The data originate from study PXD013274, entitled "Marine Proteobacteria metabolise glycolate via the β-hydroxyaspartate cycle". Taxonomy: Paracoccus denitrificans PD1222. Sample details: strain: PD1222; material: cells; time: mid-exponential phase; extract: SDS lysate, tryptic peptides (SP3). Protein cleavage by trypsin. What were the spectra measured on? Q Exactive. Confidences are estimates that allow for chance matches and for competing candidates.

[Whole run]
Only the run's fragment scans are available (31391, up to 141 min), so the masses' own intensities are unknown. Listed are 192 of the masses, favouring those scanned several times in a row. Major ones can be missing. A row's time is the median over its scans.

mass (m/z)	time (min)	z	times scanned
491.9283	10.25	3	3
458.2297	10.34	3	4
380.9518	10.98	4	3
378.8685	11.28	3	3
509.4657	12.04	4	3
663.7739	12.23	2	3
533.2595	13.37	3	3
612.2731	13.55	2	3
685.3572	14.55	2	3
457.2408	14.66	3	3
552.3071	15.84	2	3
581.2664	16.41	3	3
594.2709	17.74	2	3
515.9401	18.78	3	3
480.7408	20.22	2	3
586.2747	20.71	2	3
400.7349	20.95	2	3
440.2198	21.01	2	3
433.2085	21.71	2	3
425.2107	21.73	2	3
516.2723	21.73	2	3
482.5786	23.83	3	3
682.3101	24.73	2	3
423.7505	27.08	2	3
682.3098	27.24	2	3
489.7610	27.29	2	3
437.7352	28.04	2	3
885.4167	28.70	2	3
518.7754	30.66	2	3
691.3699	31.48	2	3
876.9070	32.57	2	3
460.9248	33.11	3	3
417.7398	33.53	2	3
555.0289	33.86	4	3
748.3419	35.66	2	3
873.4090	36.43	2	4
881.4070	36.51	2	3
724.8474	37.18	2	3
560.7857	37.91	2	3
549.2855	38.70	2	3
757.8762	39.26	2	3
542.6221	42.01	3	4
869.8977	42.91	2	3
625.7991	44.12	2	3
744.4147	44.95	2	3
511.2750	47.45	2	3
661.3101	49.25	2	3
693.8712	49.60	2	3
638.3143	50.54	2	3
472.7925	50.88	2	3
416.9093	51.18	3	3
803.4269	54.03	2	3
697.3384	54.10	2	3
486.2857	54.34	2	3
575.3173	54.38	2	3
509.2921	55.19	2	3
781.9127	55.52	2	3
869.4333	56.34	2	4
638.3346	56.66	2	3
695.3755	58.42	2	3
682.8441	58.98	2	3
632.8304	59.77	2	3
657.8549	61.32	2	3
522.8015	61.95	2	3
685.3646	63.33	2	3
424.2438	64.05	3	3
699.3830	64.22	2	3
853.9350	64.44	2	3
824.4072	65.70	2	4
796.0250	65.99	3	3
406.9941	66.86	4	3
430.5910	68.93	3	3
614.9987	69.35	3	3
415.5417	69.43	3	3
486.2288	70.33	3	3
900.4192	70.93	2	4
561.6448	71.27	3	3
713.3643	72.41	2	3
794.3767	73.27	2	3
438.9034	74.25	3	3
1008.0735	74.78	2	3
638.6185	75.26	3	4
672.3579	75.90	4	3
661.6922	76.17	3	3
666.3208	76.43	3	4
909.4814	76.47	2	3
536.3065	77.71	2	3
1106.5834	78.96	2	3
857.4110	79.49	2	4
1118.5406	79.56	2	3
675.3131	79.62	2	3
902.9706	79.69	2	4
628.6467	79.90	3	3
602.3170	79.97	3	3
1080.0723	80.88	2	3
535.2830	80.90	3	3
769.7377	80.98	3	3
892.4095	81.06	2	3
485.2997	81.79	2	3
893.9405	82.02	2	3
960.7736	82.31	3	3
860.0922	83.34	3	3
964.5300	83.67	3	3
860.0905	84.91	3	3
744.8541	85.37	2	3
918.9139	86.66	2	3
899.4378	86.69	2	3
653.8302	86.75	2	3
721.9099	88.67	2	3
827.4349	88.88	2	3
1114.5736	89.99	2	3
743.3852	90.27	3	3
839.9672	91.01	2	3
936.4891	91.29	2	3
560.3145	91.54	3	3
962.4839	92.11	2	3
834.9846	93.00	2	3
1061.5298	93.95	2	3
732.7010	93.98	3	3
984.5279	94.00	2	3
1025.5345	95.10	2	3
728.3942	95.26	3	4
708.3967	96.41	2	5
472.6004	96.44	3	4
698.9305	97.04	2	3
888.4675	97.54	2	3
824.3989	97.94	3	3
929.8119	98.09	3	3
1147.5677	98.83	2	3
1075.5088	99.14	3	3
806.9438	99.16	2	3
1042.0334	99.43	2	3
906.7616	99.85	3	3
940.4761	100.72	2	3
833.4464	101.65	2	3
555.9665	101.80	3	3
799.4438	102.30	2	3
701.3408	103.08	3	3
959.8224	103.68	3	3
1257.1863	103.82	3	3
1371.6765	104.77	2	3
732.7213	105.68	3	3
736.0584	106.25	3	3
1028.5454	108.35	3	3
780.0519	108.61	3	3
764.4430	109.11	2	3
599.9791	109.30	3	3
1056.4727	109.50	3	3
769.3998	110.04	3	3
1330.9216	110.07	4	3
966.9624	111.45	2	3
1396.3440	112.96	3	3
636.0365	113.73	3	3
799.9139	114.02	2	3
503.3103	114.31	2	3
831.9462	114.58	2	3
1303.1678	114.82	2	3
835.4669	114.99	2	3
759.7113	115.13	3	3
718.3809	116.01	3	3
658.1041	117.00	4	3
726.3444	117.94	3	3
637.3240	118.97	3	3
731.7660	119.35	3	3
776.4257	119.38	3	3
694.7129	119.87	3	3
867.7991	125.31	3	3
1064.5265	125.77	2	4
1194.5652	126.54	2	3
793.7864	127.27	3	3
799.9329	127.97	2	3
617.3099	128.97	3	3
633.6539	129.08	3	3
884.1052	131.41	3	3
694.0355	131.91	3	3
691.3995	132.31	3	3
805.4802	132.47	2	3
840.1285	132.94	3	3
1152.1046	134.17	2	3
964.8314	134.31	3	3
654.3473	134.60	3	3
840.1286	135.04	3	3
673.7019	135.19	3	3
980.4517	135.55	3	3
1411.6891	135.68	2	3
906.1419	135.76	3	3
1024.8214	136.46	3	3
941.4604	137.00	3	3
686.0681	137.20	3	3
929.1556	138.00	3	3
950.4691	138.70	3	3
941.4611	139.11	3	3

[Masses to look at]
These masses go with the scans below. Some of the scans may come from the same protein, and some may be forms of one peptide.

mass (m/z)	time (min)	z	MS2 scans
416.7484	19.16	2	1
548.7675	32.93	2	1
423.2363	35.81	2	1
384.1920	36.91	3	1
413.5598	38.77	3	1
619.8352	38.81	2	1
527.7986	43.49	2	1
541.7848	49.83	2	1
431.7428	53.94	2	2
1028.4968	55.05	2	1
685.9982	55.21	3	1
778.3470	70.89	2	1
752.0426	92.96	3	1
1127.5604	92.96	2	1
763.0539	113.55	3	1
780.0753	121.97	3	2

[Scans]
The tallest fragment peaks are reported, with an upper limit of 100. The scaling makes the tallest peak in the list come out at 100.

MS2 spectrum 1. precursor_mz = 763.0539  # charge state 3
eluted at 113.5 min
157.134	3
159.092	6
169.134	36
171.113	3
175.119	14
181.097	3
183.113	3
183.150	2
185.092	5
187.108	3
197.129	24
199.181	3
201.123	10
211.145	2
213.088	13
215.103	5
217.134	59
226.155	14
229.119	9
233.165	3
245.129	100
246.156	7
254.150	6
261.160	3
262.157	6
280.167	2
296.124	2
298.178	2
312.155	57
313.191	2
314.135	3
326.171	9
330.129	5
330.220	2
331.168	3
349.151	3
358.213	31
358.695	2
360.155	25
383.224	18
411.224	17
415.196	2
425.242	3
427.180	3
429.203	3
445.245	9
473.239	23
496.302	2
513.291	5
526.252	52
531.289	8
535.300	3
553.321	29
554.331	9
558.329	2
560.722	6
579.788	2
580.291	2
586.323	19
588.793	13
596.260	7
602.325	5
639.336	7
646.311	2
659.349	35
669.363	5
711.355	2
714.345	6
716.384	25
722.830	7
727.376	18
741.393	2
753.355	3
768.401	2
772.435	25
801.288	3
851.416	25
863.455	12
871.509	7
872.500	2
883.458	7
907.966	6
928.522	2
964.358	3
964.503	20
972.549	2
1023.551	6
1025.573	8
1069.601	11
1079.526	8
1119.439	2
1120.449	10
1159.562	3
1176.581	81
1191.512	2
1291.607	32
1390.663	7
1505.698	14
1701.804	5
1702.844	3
Candidate peptides: {"IDPFLPVDVDPDTFYGLHAR": "99%"}
From: TonB-dependent siderophore receptor (Pden_4373, A1BA93)
Fragment matches: 175.12 [y1] | 201.12 [a2] | 229.12 [b2] | 246.16 [y2] | 296.12 [internal-PDT-H2O] | 298.18 [a3] | 312.16 [internal-PVD] | 314.14 [internal-PDT] | 326.17 [b3] | 330.13 [internal-DVD] | 358.21 [internal-PFL] | 358.70 [y6++] | 360.16 [internal-DPF] | 411.22 [internal-PVDV] | 425.24 [internal-LPVD] | 427.18 [internal-DVDP] | 445.25 [a4] | 473.24 [b4] | 496.30 [y4] | 526.25 [internal-PVDVD] | 553.32 [y5] | 554.33 [internal-PFLPV] | 558.33 [a5] | 579.79 [y10-H2O++] | 580.29 [y10-H2O++ isotope] | 586.32 [b5] | 588.79 [y10++] | 646.31 [y11++] | 669.36 [internal-PFLPVD] | 716.38 [y6] | 753.36 [y13++] | 851.42 [y15++] | 863.46 [y7] | 907.97 [y16++] | 964.50 [y8] | 1079.53 [y9] | 1159.56 [y10-NH3] | 1176.58 [y10] | 1291.61 [y11] | 1390.66 [y12] | 1505.70 [y13]

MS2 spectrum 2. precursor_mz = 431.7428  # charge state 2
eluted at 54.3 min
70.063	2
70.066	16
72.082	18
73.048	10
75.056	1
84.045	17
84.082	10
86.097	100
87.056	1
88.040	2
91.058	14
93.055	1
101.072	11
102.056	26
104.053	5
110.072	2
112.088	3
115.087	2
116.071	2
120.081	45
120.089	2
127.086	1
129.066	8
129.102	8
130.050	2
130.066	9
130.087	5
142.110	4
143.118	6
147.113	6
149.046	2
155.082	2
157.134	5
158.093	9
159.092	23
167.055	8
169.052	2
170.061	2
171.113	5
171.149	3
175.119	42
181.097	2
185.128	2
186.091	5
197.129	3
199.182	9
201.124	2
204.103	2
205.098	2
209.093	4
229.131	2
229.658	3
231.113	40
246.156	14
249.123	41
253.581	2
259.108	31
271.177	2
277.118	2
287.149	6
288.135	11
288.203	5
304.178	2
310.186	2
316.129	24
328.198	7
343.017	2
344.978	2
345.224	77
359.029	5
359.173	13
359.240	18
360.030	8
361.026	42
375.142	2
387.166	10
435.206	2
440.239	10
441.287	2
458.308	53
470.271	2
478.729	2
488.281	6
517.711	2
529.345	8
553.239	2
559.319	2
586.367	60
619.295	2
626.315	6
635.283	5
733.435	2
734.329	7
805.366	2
Candidate peptides: {"EFGAIGLR": "99%"}
From: TonB-dependent siderophore receptor (Pden_4373, A1BA93)
Fragment matches: 84.05 [E-H2O immonium] | 86.10 [L/I immonium] | 101.07 [internal-GA-CO] | 102.06 [a1] | 112.09 [R-NH3 immonium] | 120.08 [F immonium] | 129.07 [internal-GA] | 143.12 [internal-IG-CO] | 157.13 [internal-AI-CO] | 158.09 [y1-NH3] | 171.11 [internal-IG] | 175.12 [y1] | 185.13 [internal-AI] | 205.10 [internal-FG] | 229.66 [y4++] | 249.12 [a2] | 259.11 [b2-H2O] | 271.18 [y2-NH3] | 277.12 [b2] | 288.20 [y2] | 316.13 [b3-H2O] | 328.20 [y3-NH3] | 345.22 [y3] | 387.17 [b4-H2O] | 458.31 [y4] | 529.35 [y5] | 586.37 [y6] | 733.44 [y7]
Probable co-eluting peptide: FRWEDAELAR/3 at m/z 431.55, with 246.16 [y2] | 304.18 [b2] | 359.24 [y3] | 488.28 [y4] | 559.32 [y5] | 619.30 [b4] | 734.33 [b5] | 805.37 [b6]

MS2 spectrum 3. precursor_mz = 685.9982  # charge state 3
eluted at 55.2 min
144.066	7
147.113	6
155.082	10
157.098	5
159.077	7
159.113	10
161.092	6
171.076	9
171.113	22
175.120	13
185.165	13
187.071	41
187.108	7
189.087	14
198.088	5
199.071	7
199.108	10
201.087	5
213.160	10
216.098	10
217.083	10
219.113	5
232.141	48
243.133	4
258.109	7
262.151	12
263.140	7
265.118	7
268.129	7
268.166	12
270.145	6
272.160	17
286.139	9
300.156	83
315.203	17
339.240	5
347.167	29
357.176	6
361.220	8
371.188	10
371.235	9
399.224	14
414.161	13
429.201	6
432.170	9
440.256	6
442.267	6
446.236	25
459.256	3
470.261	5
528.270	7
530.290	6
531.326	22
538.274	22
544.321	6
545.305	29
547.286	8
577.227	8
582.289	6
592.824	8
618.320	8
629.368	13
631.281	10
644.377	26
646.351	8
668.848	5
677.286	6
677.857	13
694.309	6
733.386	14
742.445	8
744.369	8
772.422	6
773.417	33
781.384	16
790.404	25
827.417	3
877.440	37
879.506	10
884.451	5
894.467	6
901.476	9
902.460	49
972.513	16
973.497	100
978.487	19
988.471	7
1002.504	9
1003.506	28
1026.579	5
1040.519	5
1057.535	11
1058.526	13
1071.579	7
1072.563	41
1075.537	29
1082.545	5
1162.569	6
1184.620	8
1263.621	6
Candidate peptides: {"DTNTYVVTSPTSGSDGLVSR": "99%"}
From: TonB-dependent siderophore receptor (Pden_4373, A1BA93)
Fragment matches: 175.12 [y1] | 189.09 [a2] | 199.07 [b2-H2O] | 217.08 [b2] | 262.15 [y2] | 268.13 [internal-TSP-H2O] | 286.14 [internal-TSP] | 361.22 [y3] | 414.16 [b4-H2O] | 432.17 [b4] | 531.33 [y5] | 538.27 [y11++] | 577.23 [b5-H2O] | 646.35 [y6] | 677.29 [b6-NH3] | 694.31 [b6] | 733.39 [y7] | 790.40 [y8] | 877.44 [y9] | 978.49 [y10] | 1057.54 [y11-H2O] | 1075.54 [y11] | 1162.57 [y12] | 1263.62 [y13]

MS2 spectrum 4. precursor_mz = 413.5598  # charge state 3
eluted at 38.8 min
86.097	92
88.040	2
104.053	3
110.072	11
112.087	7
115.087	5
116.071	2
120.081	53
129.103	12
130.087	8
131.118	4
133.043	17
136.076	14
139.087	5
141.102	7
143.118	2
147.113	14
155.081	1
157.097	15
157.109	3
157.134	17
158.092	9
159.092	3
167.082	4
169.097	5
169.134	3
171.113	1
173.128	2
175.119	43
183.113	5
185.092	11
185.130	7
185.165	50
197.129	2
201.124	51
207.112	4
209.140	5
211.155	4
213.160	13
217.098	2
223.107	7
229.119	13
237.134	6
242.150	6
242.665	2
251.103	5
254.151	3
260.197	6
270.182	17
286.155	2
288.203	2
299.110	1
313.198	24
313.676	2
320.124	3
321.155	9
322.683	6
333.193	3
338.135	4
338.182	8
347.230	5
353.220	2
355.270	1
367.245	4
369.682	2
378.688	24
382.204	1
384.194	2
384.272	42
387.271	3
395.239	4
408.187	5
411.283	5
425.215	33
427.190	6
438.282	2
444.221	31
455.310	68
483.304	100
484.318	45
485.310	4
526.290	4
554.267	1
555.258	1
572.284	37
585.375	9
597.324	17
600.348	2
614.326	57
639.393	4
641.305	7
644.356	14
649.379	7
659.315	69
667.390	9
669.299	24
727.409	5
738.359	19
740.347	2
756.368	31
Candidate peptides: {"RVGVAPSFSYR": "99%"}
From: TonB-dependent siderophore receptor (Pden_4373, A1BA93)
Fragment matches: 112.09 [R-NH3 immonium] | 120.08 [F immonium] | 136.08 [Y immonium] | 157.11 [y1-H2O] | 158.09 [y1-NH3] | 175.12 [y1] | 313.20 [b3] | 321.16 [y2-NH3] | 338.18 [y2] | 369.68 [y6-H2O++] | 378.69 [y6++] | 395.24 [b4-NH3] | 408.19 [y3-NH3] | 425.22 [y3] | 455.31 [a5] | 483.30 [b5] | 554.27 [y4-H2O] | 555.26 [y4-NH3] | 572.28 [y4] | 639.39 [a7] | 641.31 [y5-H2O] | 649.38 [b7-H2O] | 659.32 [y5] | 667.39 [b7] | 738.36 [y6-H2O] | 756.37 [y6]
Probable co-eluting peptide: VIGLPGDR/2 at m/z 413.74, with 213.16 [b2] | 270.18 [b3] | 444.22 [y4] | 614.33 [y6] | 727.41 [y7]

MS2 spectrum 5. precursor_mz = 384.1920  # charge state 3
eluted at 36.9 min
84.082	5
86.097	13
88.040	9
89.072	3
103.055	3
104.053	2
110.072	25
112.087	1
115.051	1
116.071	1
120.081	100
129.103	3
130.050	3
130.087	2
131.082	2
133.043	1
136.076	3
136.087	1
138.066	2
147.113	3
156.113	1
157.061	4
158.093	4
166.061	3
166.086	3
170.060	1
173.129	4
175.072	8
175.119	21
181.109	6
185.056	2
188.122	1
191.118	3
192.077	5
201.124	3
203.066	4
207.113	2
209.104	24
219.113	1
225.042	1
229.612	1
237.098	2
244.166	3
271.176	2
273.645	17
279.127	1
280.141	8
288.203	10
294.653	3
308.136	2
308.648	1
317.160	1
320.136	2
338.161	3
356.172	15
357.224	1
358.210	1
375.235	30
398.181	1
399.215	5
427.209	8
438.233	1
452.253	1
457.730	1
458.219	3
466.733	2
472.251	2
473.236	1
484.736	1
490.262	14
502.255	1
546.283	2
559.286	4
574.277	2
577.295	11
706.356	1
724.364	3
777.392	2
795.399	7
Candidate peptides: {"FAHAFSDSLR": "99%"}
From: TonB-dependent siderophore receptor (Pden_4373, A1BA93)
Fragment matches: 86.10 [L/I immonium] | 88.04 [D immonium] | 110.07 [H immonium] | 112.09 [R-NH3 immonium] | 120.08 [F immonium] | 158.09 [y1-NH3] | 173.13 [internal-SL-CO] | 175.07 [internal-SD-CO] | 175.12 [y1] | 181.11 [internal-AH-CO] | 185.06 [internal-SD-H2O] | 188.12 [y3++] | 191.12 [a2] | 201.12 [internal-SL] | 203.07 [internal-SD] | 209.10 [internal-AH] | 219.11 [b2] | 271.18 [y2-NH3] | 280.14 [internal-AHA] | 288.20 [y2] | 338.16 [b3-H2O] | 356.17 [b3] | 357.22 [y3-H2O] | 358.21 [y3-NH3] | 375.24 [y3] | 399.22 [a4] | 427.21 [b4] | 457.73 [y8-H2O++] | 458.22 [y8-NH3++] | 466.73 [y8++] | 472.25 [y4-H2O] | 473.24 [y4-NH3] | 490.26 [y4] | 502.26 [y9++] | 546.28 [a5] | 559.29 [y5-H2O] | 574.28 [b5] | 577.30 [y5] | 706.36 [y6-H2O] | 724.36 [y6] | 777.39 [y7-H2O] | 795.40 [y7]

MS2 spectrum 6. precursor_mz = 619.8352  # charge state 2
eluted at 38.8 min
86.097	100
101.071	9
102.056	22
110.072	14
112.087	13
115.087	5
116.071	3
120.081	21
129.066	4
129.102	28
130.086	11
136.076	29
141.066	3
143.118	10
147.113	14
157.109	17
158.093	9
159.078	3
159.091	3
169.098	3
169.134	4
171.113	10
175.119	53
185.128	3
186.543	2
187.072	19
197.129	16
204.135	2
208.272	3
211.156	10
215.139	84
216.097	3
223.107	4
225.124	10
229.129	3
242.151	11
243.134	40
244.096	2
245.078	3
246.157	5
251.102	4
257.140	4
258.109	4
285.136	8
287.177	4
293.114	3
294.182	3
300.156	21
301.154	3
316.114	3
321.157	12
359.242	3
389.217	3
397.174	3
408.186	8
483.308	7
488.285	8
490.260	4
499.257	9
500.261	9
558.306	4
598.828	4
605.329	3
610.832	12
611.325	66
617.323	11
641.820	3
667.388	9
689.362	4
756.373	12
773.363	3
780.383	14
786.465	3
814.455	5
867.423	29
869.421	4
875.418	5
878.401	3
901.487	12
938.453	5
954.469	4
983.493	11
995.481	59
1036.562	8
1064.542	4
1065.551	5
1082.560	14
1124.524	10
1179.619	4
The same neutral mass as scan 4, in a different charge state and at about the same time. The peaks in common include scan 4's b5, b7, y1 and y6.
Candidate peptides: {"RVGVAPSFSYR": "99%"}
From: TonB-dependent siderophore receptor (Pden_4373, A1BA93)
Fragment matches: 112.09 [R-NH3 immonium] | 120.08 [F immonium] | 136.08 [Y immonium] | 157.11 [y1-H2O] | 158.09 [y1-NH3] | 175.12 [y1] | 242.15 [b5++] | 321.16 [y2-NH3] | 408.19 [y3-NH3] | 483.31 [b5] | 610.83 [p-H2O++] | 611.33 [p-NH3++] | 667.39 [b7] | 756.37 [y6] | 786.47 [a8] | 814.46 [b8] | 901.49 [b9] | 983.49 [y9] | 1036.56 [a10] | 1064.54 [b10] | 1065.55 [b10 isotope] | 1082.56 [y10]
Probable co-eluting peptide: LEGASYEEIAR/2 at m/z 619.31, with 243.13 [b2] | 246.16 [y2] | 300.16 [b3] | 359.24 [y3] | 488.29 [y4] | 617.32 [y5] | 780.38 [y6] | 867.42 [y7] | 938.45 [y8] | 995.48 [y9] | 1124.52 [y10]

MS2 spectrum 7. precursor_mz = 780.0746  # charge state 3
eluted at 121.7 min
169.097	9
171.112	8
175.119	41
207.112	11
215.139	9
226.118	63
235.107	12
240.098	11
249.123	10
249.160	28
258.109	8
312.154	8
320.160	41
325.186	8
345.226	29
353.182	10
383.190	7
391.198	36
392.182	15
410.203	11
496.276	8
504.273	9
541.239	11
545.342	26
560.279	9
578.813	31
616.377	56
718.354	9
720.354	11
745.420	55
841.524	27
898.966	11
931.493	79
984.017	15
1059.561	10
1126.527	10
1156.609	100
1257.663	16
Candidate peptides: {"GVYALDTITFTPQWEATVGLR": "99%"}
From: TonB-dependent siderophore receptor (Pden_4373, A1BA93)
Fragment matches: 171.11 [internal-GL] | 175.12 [y1] | 207.11 [internal-YA-CO] | 215.14 [internal-TI] | 226.12 [internal-PQ] | 235.11 [internal-YA] | 249.12 [internal-TF] | 320.16 [b3] | 345.23 [y3] | 391.20 [b4] | 504.27 [b5] | 541.24 [internal-PQWE] | 545.34 [y5] | 578.81 [y10++] | 616.38 [y6] | 720.35 [b7] | 745.42 [y7] | 931.49 [y8] | 1059.56 [y9] | 1156.61 [y10] | 1257.66 [y11]

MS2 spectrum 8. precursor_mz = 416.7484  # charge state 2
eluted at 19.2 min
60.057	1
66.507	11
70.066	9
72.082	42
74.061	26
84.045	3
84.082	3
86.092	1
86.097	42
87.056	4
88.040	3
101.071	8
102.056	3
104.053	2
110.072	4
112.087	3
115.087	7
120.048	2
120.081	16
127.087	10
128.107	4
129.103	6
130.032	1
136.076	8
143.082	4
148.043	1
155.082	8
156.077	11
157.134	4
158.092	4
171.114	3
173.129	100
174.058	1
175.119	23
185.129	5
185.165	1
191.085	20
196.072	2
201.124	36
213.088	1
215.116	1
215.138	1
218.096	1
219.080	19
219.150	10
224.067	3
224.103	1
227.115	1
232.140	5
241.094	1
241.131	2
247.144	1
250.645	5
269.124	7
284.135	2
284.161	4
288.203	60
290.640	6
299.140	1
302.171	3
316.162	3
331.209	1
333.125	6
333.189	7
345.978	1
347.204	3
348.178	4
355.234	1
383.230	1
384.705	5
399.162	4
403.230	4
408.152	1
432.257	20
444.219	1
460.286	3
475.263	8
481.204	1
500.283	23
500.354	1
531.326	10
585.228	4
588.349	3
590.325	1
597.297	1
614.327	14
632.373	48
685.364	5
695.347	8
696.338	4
Candidate peptides: {"TVTVVTGR": "99%"}
From: TonB-dependent siderophore receptor (Pden_4373, A1BA93)
Fragment matches: 72.08 [V immonium] | 74.06 [a1] | 112.09 [R-NH3 immonium] | 158.09 [y1-NH3] | 173.13 [a2] | 175.12 [y1] | 201.12 [b2] | 215.12 [y2-NH3] | 232.14 [y2] | 284.16 [b3-H2O] | 302.17 [b3] | 316.16 [y3-NH3] | 333.19 [y3] | 383.23 [b4-H2O] | 432.26 [y4] | 531.33 [y5] | 632.37 [y6]
Probable co-eluting peptide: M[Oxidation]ANPDLR/2 at m/z 416.70, with 219.08 [b2] | 288.20 [y2] | 333.13 [b3] | 403.23 [y3] | 500.28 [y4] | 614.33 [y5] | 685.36 [y6]

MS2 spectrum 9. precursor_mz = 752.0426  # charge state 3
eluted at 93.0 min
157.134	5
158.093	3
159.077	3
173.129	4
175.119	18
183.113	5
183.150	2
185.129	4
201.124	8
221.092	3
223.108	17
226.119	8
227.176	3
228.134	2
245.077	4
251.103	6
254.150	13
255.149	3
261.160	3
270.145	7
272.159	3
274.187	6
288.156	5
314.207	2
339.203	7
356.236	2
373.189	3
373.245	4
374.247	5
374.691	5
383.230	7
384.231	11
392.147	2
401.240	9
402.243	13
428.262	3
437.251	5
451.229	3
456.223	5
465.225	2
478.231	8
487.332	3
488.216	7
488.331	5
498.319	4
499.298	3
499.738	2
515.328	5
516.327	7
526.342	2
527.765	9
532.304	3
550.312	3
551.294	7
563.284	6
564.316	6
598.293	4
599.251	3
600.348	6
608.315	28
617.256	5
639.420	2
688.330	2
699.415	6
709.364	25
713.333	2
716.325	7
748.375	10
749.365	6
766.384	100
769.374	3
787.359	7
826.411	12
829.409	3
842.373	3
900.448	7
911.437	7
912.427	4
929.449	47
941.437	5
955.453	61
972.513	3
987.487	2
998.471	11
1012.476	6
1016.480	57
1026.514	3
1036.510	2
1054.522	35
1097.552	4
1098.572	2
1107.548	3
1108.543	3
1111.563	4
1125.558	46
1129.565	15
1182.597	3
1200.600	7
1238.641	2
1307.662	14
Candidate peptides: {"IPQPGAFDEVALSYGTGNYVR": "99%"}
From: TonB-dependent siderophore receptor (Pden_4373, A1BA93)
Fragment matches: 157.13 [internal-AL-CO] | 158.09 [y1-NH3] | 159.08 [internal-GT] | 173.13 [internal-LS-CO] | 175.12 [y1] | 183.11 [internal-LS-H2O] | 183.15 [a2] | 185.13 [internal-AL] | 201.12 [internal-LS] | 221.09 [internal-YG] | 223.11 [internal-SY-CO] | 226.12 [internal-PQ] | 245.08 [internal-DE] | 251.10 [internal-SY] | 254.15 [internal-ALS-H2O] | 272.16 [internal-ALS] | 274.19 [y2] | 339.20 [b3] | 373.19 [internal-PGAF] | 374.69 [y7-H2O++] | 392.15 [internal-FDE] | 437.25 [y3] | 451.23 [internal-PQPGA] | 456.22 [y8-H2O++] | 465.23 [y8++] | 488.22 [internal-PGAFD] | 499.74 [y9-H2O++] | 551.29 [y4] | 564.32 [b6] | 608.32 [y5] | 617.26 [internal-PGAFDE] | 709.36 [y6] | 748.38 [y7-H2O] | 749.37 [y7-NH3] | 766.38 [y7] | 826.41 [b8] | 911.44 [y8-H2O] | 912.43 [y8-NH3] | 929.45 [y8] | 955.45 [b9] | 998.47 [y9-H2O] | 1016.48 [y9] | 1036.51 [b10-H2O] | 1054.52 [b10] | 1107.55 [b11-H2O] | 1108.54 [b11-H2O isotope] | 1111.56 [y10-H2O] | 1125.56 [b11] | 1129.57 [y10] | 1182.60 [y11-H2O] | 1200.60 [y11] | 1238.64 [b12] | 1307.66 [b13-H2O]

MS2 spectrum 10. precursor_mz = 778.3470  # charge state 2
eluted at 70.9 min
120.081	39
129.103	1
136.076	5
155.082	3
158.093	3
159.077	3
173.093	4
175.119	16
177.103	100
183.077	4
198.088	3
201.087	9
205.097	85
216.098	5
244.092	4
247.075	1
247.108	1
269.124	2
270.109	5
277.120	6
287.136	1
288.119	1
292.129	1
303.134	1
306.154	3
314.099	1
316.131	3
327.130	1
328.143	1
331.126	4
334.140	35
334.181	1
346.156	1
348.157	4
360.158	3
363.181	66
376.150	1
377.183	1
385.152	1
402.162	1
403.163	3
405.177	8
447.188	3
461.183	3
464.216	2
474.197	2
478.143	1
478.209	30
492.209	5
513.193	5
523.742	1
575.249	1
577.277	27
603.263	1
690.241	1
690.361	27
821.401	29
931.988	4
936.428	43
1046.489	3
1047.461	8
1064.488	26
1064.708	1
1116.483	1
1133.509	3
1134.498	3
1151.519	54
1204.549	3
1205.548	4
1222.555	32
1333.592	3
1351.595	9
Candidate peptides: {"GFEASQDMLVDGMR": "99%"}
From: TonB-dependent siderophore receptor (Pden_4373, A1BA93)
Fragment matches: 120.08 [F immonium] | 158.09 [y1-NH3] | 159.08 [internal-AS] | 173.09 [internal-EA-CO] | 175.12 [y1] | 177.10 [a2] | 183.08 [internal-EA-H2O] | 198.09 [internal-SQ-H2O] | 201.09 [internal-EA] | 205.10 [b2] | 216.10 [internal-SQ] | 244.09 [internal-QD] | 247.08 [internal-DM] | 269.12 [internal-ASQ-H2O] | 270.11 [internal-EAS-H2O] | 277.12 [internal-FE] | 287.14 [internal-ASQ] | 288.12 [internal-EAS] | 316.13 [b3-H2O] | 331.13 [internal-SQD] | 334.14 [b3] | 346.16 [y3-NH3] | 348.16 [internal-FEA] | 360.16 [internal-DML] | 363.18 [y3] | 377.18 [a4] | 402.16 [internal-ASQD] | 403.16 [internal-VDGM] | 405.18 [b4] | 461.18 [y4-NH3] | 464.22 [a5] | 474.20 [b5-H2O] | 478.21 [y4] | 492.21 [b5] | 523.74 [y9-H2O++] | 577.28 [y5] | 603.26 [y11-NH3++] | 690.36 [y6] | 821.40 [y7] | 936.43 [y8] | 1047.46 [y9-NH3] | 1064.49 [y9] | 1133.51 [y10-H2O] | 1134.50 [y10-NH3] | 1151.52 [y10] | 1204.55 [y11-H2O] | 1205.55 [y11-H2O isotope] | 1222.56 [y11] | 1333.59 [y12-H2O] | 1351.60 [y12]

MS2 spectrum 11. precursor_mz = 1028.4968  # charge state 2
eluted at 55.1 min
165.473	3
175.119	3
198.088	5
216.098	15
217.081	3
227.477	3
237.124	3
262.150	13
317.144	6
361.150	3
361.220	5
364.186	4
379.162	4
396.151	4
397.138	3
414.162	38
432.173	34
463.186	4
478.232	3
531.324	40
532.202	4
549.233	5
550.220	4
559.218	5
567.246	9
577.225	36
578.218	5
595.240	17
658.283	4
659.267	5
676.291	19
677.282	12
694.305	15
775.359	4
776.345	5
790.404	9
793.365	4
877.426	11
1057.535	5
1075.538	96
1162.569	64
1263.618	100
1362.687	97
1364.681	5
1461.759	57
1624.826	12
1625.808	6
The same neutral mass as scan 3, at another charge and at about the same time. The peaks in common include that scan's y1, y2, y3, y5, y8, y11, y12 and y13.
Candidate peptides: {"DTNTYVVTSPTSGSDGLVSR": "99%"}
From: TonB-dependent siderophore receptor (Pden_4373, A1BA93)
Fragment matches: 175.12 [y1] | 198.09 [internal-TN-H2O] | 216.10 [internal-TN] | 217.08 [b2] | 262.15 [y2] | 317.14 [internal-TNT] | 361.15 [internal-NTY-H2O] | 361.22 [y3] | 364.19 [internal-TYV] | 379.16 [internal-NTY] | 414.16 [b4-H2O] | 432.17 [b4] | 478.23 [internal-NTYV] | 531.32 [y5] | 577.23 [b5-H2O] | 595.24 [b5] | 676.29 [b6-H2O] | 677.28 [b6-NH3] | 694.31 [b6] | 775.36 [b7-H2O] | 776.35 [b7-NH3] | 790.40 [y8] | 793.37 [b7] | 1057.54 [y11-H2O] | 1075.54 [y11] | 1162.57 [y12] | 1263.62 [y13] | 1362.69 [y14] | 1461.76 [y15] | 1624.83 [y16]

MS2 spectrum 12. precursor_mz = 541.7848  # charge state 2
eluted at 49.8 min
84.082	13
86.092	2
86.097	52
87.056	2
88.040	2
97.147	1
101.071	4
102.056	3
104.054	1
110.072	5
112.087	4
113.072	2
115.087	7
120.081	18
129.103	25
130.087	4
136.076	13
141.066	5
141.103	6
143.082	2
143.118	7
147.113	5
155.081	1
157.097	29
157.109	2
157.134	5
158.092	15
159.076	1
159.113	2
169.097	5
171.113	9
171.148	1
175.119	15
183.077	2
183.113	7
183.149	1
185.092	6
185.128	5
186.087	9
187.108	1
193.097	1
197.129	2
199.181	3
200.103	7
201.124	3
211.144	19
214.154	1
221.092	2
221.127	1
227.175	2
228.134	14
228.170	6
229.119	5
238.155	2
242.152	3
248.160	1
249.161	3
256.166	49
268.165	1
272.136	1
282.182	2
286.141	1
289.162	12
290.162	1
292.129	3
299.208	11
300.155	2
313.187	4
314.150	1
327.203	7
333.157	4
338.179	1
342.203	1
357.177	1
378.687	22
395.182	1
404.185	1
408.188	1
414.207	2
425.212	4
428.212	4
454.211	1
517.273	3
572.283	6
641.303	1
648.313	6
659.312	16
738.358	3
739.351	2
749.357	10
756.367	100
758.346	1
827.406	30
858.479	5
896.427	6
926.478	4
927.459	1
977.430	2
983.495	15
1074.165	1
Compared with scan 6, this peptide measures about 156.10 Da lighter. The peaks in common include that scan's y1, y6 and y9. Shifted by that mass: that scan's b5 to 327.20 (b4 here), y10 to 926.48 (y8 here).
Candidate peptides: {"VGVAPSFSYR": "99%"}
From: TonB-dependent siderophore receptor (Pden_4373, A1BA93)
Fragment matches: 112.09 [R-NH3 immonium] | 120.08 [F immonium] | 129.10 [a2] | 136.08 [Y immonium] | 141.10 [internal-AP-CO] | 143.12 [internal-VA-CO] | 157.10 [b2] | 157.11 [y1-H2O] | 158.09 [y1-NH3] | 169.10 [internal-AP] | 171.11 [internal-VA] | 175.12 [y1] | 185.09 [internal-PS] | 228.13 [internal-GVA] | 228.17 [a3] | 238.16 [b3-H2O] | 256.17 [b3] | 268.17 [internal-VAP] | 299.21 [a4] | 327.20 [b4] | 338.18 [y2] | 378.69 [y6++] | 408.19 [y3-NH3] | 414.21 [y7++] | 425.21 [y3] | 572.28 [y4] | 641.30 [y5-H2O] | 659.31 [y5] | 738.36 [y6-H2O] | 756.37 [y6] | 827.41 [y7] | 926.48 [y8] | 983.50 [y9]

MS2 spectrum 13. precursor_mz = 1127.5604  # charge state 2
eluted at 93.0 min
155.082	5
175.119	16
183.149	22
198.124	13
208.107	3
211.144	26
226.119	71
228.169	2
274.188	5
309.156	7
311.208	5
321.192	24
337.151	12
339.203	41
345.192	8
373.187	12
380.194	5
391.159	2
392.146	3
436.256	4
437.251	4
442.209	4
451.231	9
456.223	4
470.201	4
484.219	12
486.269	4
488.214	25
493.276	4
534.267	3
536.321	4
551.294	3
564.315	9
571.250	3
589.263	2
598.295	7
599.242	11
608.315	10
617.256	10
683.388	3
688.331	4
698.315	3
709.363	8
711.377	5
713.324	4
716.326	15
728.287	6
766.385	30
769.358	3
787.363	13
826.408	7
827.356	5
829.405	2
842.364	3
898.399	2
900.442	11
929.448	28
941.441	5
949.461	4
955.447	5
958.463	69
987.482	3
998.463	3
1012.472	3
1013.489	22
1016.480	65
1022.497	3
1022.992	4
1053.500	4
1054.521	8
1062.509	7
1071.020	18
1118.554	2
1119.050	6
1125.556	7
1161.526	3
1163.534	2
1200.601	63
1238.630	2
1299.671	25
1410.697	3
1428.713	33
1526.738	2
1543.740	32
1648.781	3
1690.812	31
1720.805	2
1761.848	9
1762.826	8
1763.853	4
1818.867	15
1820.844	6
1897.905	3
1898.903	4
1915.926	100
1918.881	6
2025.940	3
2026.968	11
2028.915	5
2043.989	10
Same neutral mass as scan 9, in a different charge state and at about the same time. Shared peaks include scan 9's y3, y4, y5, y6, y7, y8, y9 and y11.
Candidate peptides: {"IPQPGAFDEVALSYGTGNYVR": "99%"}
From: TonB-dependent siderophore receptor (Pden_4373, A1BA93)
Fragment matches: 155.08 [internal-PG] | 175.12 [y1] | 183.15 [a2] | 198.12 [internal-PQ-CO] | 211.14 [b2] | 226.12 [internal-PQ] | 274.19 [y2] | 311.21 [a3] | 321.19 [b3-H2O] | 339.20 [b3] | 373.19 [internal-PGAF] | 380.19 [internal-PQPG] | 391.16 [internal-GAFD] | 392.15 [internal-FDE] | 436.26 [b4] | 437.25 [y3] | 451.23 [internal-PQPGA] | 488.21 [internal-PGAFD] | 493.28 [b5] | 534.27 [y4-NH3] | 536.32 [a6] | 551.29 [y4] | 564.32 [b6] | 598.30 [internal-PQPGAF] | 608.32 [y5] | 617.26 [internal-PGAFDE] | 683.39 [a7] | 709.36 [y6] | 711.38 [b7] | 766.39 [y7] | 826.41 [b8] | 929.45 [y8] | 949.46 [y18-H2O++] | 955.45 [b9] | 958.46 [y18++] | 998.46 [y9-H2O] | 1013.49 [y19-H2O++] | 1016.48 [y9] | 1022.50 [y19++] | 1022.99 [y19++ isotope] | 1054.52 [b10] | 1062.51 [y20-NH3++] | 1071.02 [y20++] | 1118.55 [p-H2O++] | 1119.05 [p-NH3++] | 1125.56 [b11] | 1200.60 [y11] | 1299.67 [y12] | 1410.70 [y13-H2O] | 1428.71 [y13] | 1543.74 [y14] | 1690.81 [y15] | 1761.85 [y16] | 1818.87 [y17] | 1897.91 [y18-H2O] | 1898.90 [y18-NH3] | 1915.93 [y18] | 2026.97 [y19-NH3] | 2043.99 [y19]

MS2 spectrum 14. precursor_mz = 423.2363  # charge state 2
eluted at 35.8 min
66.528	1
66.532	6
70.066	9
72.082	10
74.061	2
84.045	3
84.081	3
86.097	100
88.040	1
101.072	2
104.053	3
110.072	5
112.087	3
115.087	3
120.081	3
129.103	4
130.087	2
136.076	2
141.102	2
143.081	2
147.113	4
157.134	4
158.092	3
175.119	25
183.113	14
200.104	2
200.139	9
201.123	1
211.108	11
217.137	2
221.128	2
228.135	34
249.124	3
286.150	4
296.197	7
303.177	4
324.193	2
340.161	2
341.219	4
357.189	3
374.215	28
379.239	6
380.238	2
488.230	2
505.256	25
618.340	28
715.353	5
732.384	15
Candidate peptides: {"LNLMAQR": "99%"}
From: TonB-dependent siderophore receptor (Pden_4373, A1BA93)
Fragment matches: 84.05 [Q-NH3 immonium] | 86.10 [L/I immonium] | 101.07 [Q immonium] | 104.05 [M immonium] | 112.09 [R-NH3 immonium] | 158.09 [y1-NH3] | 175.12 [y1] | 200.10 [internal-AQ] | 200.14 [a2] | 211.11 [b2-NH3] | 228.14 [b2] | 286.15 [y2-NH3] | 303.18 [y2] | 324.19 [b3-NH3] | 341.22 [b3] | 357.19 [y3-NH3] | 374.22 [y3] | 488.23 [y4-NH3] | 505.26 [y4] | 618.34 [y5] | 715.35 [y6-NH3] | 732.38 [y6]

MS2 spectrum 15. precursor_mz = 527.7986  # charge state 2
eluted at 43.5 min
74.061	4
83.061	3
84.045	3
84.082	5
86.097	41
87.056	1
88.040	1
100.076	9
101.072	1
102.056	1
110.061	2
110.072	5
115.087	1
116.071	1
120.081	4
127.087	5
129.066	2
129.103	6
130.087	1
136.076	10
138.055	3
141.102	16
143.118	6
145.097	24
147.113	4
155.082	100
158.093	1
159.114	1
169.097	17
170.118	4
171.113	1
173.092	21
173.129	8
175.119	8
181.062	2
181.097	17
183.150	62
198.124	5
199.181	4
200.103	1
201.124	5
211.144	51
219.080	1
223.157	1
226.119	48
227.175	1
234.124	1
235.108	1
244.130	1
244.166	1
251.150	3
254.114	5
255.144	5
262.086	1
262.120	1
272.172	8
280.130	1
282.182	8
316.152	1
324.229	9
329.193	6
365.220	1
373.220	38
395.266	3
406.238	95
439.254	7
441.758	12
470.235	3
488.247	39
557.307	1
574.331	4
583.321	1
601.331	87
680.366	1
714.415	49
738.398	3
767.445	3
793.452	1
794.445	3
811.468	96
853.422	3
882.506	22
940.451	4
Candidate peptides: {"ATAPLLDTPR": "99%"}
From: TonB-dependent siderophore receptor (Pden_4373, A1BA93)
Fragment matches: 74.06 [T immonium] | 86.10 [L/I immonium] | 88.04 [D immonium] | 141.10 [internal-AP-CO] | 145.10 [a2] | 155.08 [b2-H2O] | 158.09 [y1-NH3] | 169.10 [internal-AP] | 173.09 [b2] | 175.12 [y1] | 183.15 [internal-PL-CO] | 199.18 [internal-LL-CO] | 211.14 [internal-PL] | 226.12 [b3-H2O] | 227.18 [internal-LL] | 244.13 [b3] | 255.14 [y2-NH3] | 272.17 [y2] | 282.18 [internal-APL] | 324.23 [internal-PLL] | 373.22 [y3] | 395.27 [internal-APLL] | 406.24 [y7++] | 439.25 [internal-PLLD] | 441.76 [y8++] | 470.24 [y4-H2O] | 488.25 [y4] | 583.32 [y5-H2O] | 601.33 [y5] | 714.42 [y6] | 793.45 [y7-H2O] | 794.45 [y7-NH3] | 811.47 [y7] | 882.51 [y8]

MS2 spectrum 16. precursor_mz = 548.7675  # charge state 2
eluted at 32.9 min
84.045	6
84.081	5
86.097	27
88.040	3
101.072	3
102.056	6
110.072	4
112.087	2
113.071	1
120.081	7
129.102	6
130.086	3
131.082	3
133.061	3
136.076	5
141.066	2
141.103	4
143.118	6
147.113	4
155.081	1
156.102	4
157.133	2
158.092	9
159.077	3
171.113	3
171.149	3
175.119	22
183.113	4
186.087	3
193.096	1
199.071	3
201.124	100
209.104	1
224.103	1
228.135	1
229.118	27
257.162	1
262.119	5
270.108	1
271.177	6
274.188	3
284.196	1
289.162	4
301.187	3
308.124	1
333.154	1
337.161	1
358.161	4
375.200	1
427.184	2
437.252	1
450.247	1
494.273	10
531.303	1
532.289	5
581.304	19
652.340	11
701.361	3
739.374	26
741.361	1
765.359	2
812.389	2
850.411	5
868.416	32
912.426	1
Candidate peptides: {"DIESASGYVR": "99%"}
From: TonB-dependent siderophore receptor (Pden_4373, A1BA93)
Fragment matches: 84.05 [E-H2O immonium] | 86.10 [L/I immonium] | 88.04 [a1] | 102.06 [E immonium] | 112.09 [R-NH3 immonium] | 131.08 [internal-SA-CO] | 136.08 [Y immonium] | 141.07 [internal-SA-H2O] | 158.09 [y1-NH3] | 159.08 [internal-SA] | 175.12 [y1] | 201.12 [a2] | 229.12 [b2] | 257.16 [y2-NH3] | 274.19 [y2] | 308.12 [internal-SGY] | 358.16 [b3] | 427.18 [b4-H2O] | 437.25 [y3] | 494.27 [y4] | 581.30 [y5] | 652.34 [y6] | 739.37 [y7] | 850.41 [y8-H2O] | 868.42 [y8]

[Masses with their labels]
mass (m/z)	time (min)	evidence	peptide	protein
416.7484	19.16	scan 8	TVTVVTGR	TonB-dependent siderophore receptor (A1BA93)
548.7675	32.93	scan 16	DIESASGYVR	TonB-dependent siderophore receptor (A1BA93)
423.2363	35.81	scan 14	LNLMAQR	TonB-dependent siderophore receptor (A1BA93)
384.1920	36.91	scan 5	FAHAFSDSLR	TonB-dependent siderophore receptor (A1BA93)
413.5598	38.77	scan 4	RVGVAPSFSYR	TonB-dependent siderophore receptor (A1BA93)
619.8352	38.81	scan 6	RVGVAPSFSYR	TonB-dependent siderophore receptor (A1BA93)
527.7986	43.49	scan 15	ATAPLLDTPR	TonB-dependent siderophore receptor (A1BA93)
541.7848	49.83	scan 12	VGVAPSFSYR	TonB-dependent siderophore receptor (A1BA93)
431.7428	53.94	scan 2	EFGAIGLR	TonB-dependent siderophore receptor (A1BA93)
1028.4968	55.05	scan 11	DTNTYVVTSPTSGSDGLVSR	TonB-dependent siderophore receptor (A1BA93)
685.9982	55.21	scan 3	DTNTYVVTSPTSGSDGLVSR	TonB-dependent siderophore receptor (A1BA93)
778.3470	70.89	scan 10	GFEASQDMLVDGMR	TonB-dependent siderophore receptor (A1BA93)
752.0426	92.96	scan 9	IPQPGAFDEVALSYGTGNYVR	TonB-dependent siderophore receptor (A1BA93)
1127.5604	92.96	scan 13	IPQPGAFDEVALSYGTGNYVR	TonB-dependent siderophore receptor (A1BA93)
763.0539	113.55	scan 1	IDPFLPVDVDPDTFYGLHAR	TonB-dependent siderophore receptor (A1BA93)
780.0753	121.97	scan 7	GVYALDTITFTPQWEATVGLR	TonB-dependent siderophore receptor (A1BA93)

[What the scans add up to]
- Scans 1, 2, 3, 4, 5, 6, 7, 8, 9, 10, 11, 12, 13, 14, 15 and 16: 13 peptides of TonB-dependent siderophore receptor (Pden_4373, A1BA93). These scans cover residues 72-89, 128-141, 182-202, 210-224, 238-248, 291-310, 314-333, 343-362 and 450-470 of its 751 residues.